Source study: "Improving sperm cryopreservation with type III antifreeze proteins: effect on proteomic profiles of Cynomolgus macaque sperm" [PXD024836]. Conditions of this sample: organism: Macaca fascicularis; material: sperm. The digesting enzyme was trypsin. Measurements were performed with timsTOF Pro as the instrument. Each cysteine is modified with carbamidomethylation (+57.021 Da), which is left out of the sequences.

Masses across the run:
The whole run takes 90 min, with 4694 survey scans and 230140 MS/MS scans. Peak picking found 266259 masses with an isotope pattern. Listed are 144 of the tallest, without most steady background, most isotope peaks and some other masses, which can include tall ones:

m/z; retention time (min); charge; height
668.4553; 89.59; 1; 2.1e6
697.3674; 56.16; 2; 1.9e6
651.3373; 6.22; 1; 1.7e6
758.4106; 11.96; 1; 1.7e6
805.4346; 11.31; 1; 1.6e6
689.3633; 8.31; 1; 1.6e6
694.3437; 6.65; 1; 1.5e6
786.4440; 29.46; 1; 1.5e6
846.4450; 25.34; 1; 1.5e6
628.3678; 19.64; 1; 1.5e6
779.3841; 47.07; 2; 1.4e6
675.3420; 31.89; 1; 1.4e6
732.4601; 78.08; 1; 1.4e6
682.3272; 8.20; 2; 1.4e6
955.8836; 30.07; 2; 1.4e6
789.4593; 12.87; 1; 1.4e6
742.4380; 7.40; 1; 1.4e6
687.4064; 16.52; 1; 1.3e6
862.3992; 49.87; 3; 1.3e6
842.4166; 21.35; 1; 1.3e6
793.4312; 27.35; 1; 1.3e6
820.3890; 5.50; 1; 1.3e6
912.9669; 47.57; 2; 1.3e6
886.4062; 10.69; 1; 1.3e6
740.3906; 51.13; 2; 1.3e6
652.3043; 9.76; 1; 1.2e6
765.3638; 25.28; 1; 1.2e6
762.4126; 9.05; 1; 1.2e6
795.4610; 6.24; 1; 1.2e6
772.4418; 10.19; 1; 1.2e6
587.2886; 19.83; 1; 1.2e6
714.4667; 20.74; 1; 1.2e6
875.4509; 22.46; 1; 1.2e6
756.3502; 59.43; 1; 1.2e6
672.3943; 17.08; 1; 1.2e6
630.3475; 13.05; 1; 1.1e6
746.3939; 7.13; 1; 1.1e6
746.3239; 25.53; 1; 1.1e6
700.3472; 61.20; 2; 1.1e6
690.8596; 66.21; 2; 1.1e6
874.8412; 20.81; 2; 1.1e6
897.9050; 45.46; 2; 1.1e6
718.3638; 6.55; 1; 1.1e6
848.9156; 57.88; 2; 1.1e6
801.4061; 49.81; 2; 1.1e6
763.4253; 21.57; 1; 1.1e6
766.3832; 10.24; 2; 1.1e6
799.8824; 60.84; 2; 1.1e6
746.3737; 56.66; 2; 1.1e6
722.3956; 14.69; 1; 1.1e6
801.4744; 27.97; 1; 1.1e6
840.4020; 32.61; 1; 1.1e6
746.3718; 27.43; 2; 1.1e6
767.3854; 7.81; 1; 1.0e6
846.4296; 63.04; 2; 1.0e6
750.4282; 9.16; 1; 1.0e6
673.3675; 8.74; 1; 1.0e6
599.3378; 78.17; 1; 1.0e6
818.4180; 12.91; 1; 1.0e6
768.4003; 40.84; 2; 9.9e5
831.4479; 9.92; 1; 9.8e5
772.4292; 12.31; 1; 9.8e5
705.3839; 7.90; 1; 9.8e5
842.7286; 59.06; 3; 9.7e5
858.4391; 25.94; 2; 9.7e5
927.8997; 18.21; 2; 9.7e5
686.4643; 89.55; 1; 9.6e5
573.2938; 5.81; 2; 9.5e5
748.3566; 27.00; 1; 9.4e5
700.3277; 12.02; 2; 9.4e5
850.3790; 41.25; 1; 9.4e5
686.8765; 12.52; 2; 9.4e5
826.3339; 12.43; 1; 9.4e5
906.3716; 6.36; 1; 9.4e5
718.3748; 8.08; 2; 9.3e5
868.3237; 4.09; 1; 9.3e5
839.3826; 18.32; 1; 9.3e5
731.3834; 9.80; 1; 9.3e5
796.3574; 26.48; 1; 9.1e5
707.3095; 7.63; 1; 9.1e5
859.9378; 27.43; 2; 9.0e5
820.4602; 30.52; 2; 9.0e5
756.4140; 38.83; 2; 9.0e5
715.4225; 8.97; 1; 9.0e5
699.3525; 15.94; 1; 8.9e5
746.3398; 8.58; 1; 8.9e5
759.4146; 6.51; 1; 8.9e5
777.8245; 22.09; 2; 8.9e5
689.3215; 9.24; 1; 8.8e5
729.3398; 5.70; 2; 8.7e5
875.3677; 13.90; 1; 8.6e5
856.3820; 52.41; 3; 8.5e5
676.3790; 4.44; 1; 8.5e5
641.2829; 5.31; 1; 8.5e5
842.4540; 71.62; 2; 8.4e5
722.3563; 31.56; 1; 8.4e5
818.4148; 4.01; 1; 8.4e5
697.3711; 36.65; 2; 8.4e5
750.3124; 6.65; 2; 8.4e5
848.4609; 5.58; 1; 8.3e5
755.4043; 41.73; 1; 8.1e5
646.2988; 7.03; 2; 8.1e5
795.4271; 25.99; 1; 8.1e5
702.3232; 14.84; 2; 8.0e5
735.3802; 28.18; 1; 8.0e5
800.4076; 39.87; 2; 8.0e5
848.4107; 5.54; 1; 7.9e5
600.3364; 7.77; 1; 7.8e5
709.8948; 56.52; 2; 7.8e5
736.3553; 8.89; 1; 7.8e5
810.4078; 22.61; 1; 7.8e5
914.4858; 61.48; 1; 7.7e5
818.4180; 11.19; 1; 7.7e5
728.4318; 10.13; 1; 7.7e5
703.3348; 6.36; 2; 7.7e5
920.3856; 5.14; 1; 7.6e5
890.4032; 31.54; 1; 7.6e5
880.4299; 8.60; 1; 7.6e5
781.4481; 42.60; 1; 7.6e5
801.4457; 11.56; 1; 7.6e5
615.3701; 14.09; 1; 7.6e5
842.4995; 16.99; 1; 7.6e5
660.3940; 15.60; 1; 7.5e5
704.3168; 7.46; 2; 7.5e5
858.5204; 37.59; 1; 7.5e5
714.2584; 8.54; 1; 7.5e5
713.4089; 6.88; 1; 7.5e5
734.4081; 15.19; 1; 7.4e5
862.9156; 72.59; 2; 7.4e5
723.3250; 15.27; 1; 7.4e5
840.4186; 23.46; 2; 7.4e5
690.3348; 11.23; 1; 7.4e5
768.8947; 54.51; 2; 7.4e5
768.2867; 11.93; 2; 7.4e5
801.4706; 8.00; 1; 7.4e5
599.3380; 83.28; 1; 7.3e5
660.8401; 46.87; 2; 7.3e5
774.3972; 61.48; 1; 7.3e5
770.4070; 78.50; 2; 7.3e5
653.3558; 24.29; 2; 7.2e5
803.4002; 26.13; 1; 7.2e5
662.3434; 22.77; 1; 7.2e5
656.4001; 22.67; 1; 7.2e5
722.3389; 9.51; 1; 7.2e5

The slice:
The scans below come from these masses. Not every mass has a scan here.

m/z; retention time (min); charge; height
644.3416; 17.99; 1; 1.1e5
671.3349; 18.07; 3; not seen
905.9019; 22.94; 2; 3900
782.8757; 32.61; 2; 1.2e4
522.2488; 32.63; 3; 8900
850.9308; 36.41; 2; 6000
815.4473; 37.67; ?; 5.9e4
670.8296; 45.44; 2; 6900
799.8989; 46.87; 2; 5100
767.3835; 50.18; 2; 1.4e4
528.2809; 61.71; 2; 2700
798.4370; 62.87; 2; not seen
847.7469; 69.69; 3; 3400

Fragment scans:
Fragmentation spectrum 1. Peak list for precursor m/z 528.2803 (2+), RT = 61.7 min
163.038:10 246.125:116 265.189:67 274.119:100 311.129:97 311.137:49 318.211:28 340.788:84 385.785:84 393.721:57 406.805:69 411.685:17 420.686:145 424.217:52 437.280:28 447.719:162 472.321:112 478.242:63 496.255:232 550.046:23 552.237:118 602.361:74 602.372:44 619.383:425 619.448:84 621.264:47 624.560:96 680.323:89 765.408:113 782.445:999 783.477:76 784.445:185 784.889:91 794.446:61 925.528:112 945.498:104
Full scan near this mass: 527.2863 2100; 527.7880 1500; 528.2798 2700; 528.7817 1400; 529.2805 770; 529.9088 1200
Proposed peptide: SWYFLLAR
Confidence: 0.45
Lower-ranked matches: n/a
Peak labels: 472.321 y4 | 619.383 y5 | 782.445 y6 | 274.119 b2 | 602.361 y5-NH3 | 246.125 a2 | 311.137 YF internal

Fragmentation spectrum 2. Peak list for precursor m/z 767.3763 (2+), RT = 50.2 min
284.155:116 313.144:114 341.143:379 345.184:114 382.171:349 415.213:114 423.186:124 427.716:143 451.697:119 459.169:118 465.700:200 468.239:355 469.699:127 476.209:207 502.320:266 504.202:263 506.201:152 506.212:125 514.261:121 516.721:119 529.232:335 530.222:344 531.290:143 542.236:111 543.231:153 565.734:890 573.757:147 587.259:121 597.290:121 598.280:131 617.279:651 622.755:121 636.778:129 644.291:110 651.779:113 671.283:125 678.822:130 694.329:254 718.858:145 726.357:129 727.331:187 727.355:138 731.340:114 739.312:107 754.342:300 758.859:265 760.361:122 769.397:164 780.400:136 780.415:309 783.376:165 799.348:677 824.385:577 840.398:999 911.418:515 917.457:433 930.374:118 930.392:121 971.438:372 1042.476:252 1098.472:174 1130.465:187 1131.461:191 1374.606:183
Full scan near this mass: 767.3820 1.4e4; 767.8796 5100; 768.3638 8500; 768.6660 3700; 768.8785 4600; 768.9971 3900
Proposed peptide: PNEYIHYDLLEK
Confidence: 0.99
Lower-ranked matches: n/a
Peak labels: 502.320 y4 | 780.415 y6 | 917.457 y7 | 718.858 y11^2 | 341.143 b3 | 504.202 b4 | 617.279 b5 | 754.342 b6 | 516.721 b8^2 | 694.329 b11^2 | 313.144 a3 | 476.209 a4 | 758.859 precursor-NH3^2

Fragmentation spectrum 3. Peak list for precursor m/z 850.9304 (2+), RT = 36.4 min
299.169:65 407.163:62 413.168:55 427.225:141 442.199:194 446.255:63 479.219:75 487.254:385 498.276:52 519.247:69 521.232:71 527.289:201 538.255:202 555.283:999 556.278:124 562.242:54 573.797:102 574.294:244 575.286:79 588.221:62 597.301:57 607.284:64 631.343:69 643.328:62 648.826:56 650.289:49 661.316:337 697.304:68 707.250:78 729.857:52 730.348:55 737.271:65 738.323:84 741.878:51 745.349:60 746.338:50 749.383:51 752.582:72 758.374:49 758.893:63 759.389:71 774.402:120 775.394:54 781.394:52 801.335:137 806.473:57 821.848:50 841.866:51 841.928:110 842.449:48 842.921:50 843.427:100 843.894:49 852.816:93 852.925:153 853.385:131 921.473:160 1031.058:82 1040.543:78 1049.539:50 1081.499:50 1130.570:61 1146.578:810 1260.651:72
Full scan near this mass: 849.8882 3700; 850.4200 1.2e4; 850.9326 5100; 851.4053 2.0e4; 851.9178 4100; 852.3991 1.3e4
Proposed peptide: GQQQLPQFLSSPSQR
Confidence: 0.99
Lower-ranked matches: n/a
Peak labels: 487.254 y4 | 574.294 y5 | 661.316 y6 | 774.402 y7 | 921.473 y8 | 1049.539 y9 | 1146.578 y10 | 573.797 y10^2 | 442.199 b4 | 555.283 b5 | 1040.543 b9 | 556.278 y5-H2O | 749.383 y13-H2O^2 | 538.255 b5-NH3 | 527.289 a5 | 841.928 precursor-H2O^2

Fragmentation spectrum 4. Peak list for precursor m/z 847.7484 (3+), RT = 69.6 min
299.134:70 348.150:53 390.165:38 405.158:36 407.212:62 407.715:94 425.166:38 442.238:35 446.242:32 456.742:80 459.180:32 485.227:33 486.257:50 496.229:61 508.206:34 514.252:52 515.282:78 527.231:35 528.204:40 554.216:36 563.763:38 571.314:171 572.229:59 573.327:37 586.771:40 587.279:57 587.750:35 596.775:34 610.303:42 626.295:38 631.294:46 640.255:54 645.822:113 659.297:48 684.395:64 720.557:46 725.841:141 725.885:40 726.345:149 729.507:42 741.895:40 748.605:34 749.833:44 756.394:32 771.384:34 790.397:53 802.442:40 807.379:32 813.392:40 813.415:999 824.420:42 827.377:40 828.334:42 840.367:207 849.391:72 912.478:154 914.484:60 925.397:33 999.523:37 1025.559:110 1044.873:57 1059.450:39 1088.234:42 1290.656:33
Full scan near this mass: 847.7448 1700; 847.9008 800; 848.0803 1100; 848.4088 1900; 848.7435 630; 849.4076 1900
Proposed peptide: YYPTDSIPEYSSILVPNVDNVR
Confidence: 0.60
Lower-ranked matches: n/a
Peak labels: 813.415 y7 | 407.212 y7^2 | 912.478 y8 | 456.742 y8^2 | 1025.559 y9 | 640.255 b5 | 840.367 b7 | 299.134 a2

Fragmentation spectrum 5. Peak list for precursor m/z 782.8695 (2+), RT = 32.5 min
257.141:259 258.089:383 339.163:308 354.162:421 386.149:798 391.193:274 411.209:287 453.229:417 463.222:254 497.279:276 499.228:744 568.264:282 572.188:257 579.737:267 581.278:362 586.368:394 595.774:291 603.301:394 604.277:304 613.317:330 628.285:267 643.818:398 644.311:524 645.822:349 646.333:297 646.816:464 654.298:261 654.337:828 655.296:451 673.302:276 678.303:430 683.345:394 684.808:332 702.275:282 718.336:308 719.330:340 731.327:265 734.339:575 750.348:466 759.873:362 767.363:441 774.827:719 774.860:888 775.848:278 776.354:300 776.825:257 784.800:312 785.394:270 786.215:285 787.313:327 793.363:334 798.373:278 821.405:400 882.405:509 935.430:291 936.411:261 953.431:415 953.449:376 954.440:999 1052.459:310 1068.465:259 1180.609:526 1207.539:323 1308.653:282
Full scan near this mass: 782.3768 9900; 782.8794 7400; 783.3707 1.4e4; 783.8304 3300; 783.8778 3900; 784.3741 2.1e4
Proposed peptide: PCQLLADHANSPNK
Confidence: 0.99
Lower-ranked matches: n/a
Peak labels: 767.363 y7 | 882.405 y8 | 953.449 y9 | 654.337 y12^2 | 734.339 y13^2 | 258.089 b2 | 386.149 b3 | 499.228 b4 | 683.345 b6 | 798.373 b7 | 935.430 b8 | 1207.539 b11 | 604.277 b11^2 | 750.348 y7-NH3 | 936.411 y9-NH3 | 645.822 y12-NH3^2 | 595.774 b11-NH3^2

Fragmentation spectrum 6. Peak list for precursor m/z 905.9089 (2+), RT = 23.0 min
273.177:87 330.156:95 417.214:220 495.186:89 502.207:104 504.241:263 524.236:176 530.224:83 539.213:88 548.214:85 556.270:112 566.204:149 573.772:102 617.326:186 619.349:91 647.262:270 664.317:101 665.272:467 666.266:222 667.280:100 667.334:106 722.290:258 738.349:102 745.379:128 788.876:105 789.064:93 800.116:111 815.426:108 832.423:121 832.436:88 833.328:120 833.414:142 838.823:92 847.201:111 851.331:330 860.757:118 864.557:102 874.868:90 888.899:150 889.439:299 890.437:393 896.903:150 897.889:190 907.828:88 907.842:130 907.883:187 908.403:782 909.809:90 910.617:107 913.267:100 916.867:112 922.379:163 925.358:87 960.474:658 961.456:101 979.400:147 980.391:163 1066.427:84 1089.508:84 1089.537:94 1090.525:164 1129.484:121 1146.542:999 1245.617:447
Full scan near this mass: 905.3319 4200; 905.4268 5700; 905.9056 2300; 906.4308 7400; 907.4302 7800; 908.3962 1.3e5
Proposed peptide: GYDTEVGEAGSQLSGGQR
Confidence: 0.99
Lower-ranked matches: n/a
Peak labels: 417.214 y4 | 504.241 y5 | 617.326 y6 | 745.379 y7 | 832.423 y8 | 889.439 y9 | 960.474 y10 | 1089.537 y11 | 1146.542 y12 | 573.772 y12^2 | 1245.617 y13 | 738.349 y15^2 | 566.204 b5 | 665.272 b6 | 722.290 b7 | 851.331 b8 | 922.379 b9 | 979.400 b10 | 1066.427 b11 | 647.262 b6-H2O | 833.328 b8-H2O | 896.903 precursor-H2O^2

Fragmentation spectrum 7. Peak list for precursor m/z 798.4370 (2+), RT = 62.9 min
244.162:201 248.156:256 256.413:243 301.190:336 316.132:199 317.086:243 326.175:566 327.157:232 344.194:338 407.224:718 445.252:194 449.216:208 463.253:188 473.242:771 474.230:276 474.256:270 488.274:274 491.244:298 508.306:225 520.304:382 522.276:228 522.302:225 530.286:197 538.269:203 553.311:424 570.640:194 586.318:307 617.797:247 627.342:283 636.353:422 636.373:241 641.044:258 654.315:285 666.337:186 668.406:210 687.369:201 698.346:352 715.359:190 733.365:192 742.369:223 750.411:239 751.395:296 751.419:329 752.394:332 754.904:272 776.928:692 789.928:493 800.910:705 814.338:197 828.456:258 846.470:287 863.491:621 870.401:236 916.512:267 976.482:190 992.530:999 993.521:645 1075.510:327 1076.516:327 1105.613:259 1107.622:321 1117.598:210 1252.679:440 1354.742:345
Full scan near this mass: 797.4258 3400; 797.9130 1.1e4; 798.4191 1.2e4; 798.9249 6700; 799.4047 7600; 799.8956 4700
Proposed peptide: AK[+43.0058]TFIEINQIFTK
Confidence: 0.85
Lower-ranked matches: n/a
Peak labels: 248.156 y2 | 508.306 y4 | 636.373 y5 | 750.411 y6 | 863.491 y7 | 992.530 y8 | 1105.613 y9 | 553.311 y9^2 | 1252.679 y10 | 344.194 b3 | 846.470 b7 | 326.175 b3-H2O | 327.157 b3-NH3 | 473.242 b4-H2O | 474.230 b4-NH3 | 586.318 b5-H2O | 715.359 b6-H2O | 828.456 b7-H2O | 666.337 b11-NH3^2 | 789.928 precursor-NH3^2 | 491.244 TFIE internal

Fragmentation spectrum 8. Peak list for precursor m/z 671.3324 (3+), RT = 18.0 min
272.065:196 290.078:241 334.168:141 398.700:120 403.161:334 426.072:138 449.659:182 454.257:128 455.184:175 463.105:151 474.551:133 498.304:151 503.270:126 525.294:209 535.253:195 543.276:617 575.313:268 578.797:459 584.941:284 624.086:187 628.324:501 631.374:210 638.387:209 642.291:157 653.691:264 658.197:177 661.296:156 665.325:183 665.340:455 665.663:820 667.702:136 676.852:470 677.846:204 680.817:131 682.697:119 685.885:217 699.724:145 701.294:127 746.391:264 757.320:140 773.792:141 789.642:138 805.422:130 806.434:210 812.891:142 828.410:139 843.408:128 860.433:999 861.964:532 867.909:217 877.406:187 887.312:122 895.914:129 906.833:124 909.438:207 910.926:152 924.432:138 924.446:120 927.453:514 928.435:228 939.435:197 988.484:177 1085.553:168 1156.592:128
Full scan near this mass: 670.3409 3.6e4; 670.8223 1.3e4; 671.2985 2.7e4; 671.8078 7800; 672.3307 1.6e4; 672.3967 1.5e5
Proposed peptide: ECLEKPVAPQNDKNEIK
Confidence: 0.99
Lower-ranked matches: n/a
Peak labels: 503.270 y4 | 631.374 y5 | 746.391 y6 | 860.433 y7 | 988.484 y8 | 1085.553 y9 | 543.276 y9^2 | 1156.592 y10 | 578.797 y10^2 | 628.324 y11^2 | 676.852 y12^2 | 805.422 y14^2 | 861.964 y15^2 | 290.078 b2 | 403.161 b3 | 927.453 b8 | 843.408 y7-NH3 | 272.065 b2-H2O | 642.291 b5-H2O | 909.438 b8-H2O | 867.909 b15-H2O^2 | 924.446 b16-H2O^2 | 665.340 precursor-H2O^3 | 665.663 precursor-NH3^3 | 455.184 PQND internal

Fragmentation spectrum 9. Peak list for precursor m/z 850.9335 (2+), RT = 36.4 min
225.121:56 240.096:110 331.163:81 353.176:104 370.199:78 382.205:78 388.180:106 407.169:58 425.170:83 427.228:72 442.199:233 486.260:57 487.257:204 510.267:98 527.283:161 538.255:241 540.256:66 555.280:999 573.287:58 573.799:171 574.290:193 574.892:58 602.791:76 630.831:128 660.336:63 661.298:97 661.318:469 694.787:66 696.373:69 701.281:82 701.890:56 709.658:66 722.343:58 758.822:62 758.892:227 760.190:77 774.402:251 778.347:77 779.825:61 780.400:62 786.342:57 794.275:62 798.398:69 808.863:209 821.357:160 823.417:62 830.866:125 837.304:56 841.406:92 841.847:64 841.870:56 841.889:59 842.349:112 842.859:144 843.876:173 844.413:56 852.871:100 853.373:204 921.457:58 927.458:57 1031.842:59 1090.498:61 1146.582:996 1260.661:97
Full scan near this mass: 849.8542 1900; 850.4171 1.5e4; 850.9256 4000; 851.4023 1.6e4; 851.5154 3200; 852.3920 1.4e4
Same precursor as scan 3 and at about the same time. Recurring here: that scan's b5, y4, y5, y6, y7, y8, y10 and y10^2.
Proposed peptide: GQQQLPQFLSSPSQR
Confidence: 0.99
Lower-ranked matches: n/a
Peak labels: 487.257 y4 | 574.290 y5 | 661.318 y6 | 774.402 y7 | 921.457 y8 | 1146.582 y10 | 573.799 y10^2 | 442.199 b4 | 555.280 b5 | 780.400 b7 | 927.458 b8 | 425.170 b4-NH3 | 538.255 b5-NH3 | 527.283 a5

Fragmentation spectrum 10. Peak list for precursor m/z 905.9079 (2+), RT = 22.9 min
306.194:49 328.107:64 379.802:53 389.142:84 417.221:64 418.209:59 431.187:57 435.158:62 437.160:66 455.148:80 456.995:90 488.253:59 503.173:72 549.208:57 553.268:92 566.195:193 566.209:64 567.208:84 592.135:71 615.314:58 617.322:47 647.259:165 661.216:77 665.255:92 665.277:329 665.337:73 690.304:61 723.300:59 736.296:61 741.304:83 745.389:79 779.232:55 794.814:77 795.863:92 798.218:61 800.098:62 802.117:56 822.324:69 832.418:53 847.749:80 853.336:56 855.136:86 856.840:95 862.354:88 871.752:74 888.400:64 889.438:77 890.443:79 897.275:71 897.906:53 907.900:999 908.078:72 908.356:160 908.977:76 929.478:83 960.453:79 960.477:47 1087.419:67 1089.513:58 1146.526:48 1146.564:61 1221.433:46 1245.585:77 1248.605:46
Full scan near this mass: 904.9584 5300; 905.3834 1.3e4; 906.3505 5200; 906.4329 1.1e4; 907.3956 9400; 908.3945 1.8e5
The same precursor as scan 6 and at about the same time. Recurring here: that scan's y4, y6, y7, y8, y9, y10, y11 and y12.
Proposed peptide: GYDTEVGEAGSQLSGGQR
Confidence: 0.99
Lower-ranked matches: n/a
Peak labels: 417.221 y4 | 617.322 y6 | 745.389 y7 | 832.418 y8 | 889.438 y9 | 960.477 y10 | 1089.513 y11 | 1146.564 y12 | 1245.585 y13 | 795.863 y16^2 | 437.160 b4 | 566.209 b5 | 665.277 b6 | 647.259 b6-H2O | 890.443 y9 13C

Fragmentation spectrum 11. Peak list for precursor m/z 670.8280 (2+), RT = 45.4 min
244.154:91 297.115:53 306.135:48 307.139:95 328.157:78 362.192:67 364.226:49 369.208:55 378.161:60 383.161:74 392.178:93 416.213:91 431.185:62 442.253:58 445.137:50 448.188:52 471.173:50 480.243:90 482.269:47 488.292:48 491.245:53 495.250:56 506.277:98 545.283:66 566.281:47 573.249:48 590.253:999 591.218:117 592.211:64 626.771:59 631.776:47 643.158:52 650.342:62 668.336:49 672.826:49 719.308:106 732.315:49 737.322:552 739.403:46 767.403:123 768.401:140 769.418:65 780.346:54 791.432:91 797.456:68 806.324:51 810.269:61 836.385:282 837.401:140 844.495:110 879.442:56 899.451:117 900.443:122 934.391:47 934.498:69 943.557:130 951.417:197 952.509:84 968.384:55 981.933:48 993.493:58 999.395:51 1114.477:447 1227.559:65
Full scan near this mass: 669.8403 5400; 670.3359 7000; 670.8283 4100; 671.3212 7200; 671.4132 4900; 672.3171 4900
Proposed peptide: IIYDVFPDACK
Confidence: 0.99
Lower-ranked matches: n/a
Peak labels: 307.139 y2 | 590.253 y5 | 737.322 y6 | 836.385 y7 | 951.417 y8 | 1114.477 y9 | 1227.559 y10 | 719.308 y6-H2O | 934.391 y8-NH3 | 378.161 YDV internal | 392.178 IYD internal | 431.185 FPDA internal | 491.245 IYDV internal

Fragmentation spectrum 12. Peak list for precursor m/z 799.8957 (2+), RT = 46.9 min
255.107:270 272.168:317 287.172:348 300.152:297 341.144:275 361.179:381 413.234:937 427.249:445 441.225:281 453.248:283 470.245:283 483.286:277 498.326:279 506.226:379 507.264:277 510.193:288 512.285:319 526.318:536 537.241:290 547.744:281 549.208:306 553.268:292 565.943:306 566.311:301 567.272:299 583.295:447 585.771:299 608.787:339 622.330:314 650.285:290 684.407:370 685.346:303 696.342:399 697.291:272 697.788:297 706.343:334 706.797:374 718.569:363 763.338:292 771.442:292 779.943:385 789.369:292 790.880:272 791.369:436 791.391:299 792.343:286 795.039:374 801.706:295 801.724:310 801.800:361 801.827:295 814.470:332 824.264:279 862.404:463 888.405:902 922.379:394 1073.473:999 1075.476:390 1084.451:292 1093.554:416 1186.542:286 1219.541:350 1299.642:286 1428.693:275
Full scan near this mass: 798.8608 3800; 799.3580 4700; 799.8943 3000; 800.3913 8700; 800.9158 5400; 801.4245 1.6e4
Proposed peptide: VAELINASYFENTK
Confidence: 0.90
Lower-ranked matches: n/a
Peak labels: 888.405 y7 | 1073.473 y9 | 537.241 y9^2 | 1299.642 y11 | 1428.693 y12 | 300.152 b3 | 413.234 b4 | 526.318 b5 | 706.343 y12-NH3^2 | 498.326 a5 | 791.391 precursor-NH3^2 | 427.249 AELI internal

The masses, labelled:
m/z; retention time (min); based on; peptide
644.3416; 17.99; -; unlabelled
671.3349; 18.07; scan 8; ECLEKPVAPQNDKNEIK
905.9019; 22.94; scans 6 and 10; GYDTEVGEAGSQLSGGQR
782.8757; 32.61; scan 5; PCQLLADHANSPNK
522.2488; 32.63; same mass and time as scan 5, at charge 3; PCQLLADHANSPNK
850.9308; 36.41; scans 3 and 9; GQQQLPQFLSSPSQR
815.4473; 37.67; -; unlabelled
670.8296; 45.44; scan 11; IIYDVFPDACK
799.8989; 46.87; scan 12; VAELINASYFENTK
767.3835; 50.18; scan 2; PNEYIHYDLLEK
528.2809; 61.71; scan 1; SWYFLLAR (only a guess)
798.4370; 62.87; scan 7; AK[+43.0058]TFIEINQIFTK
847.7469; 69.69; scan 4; YYPTDSIPEYSSILVPNVDNVR (uncertain)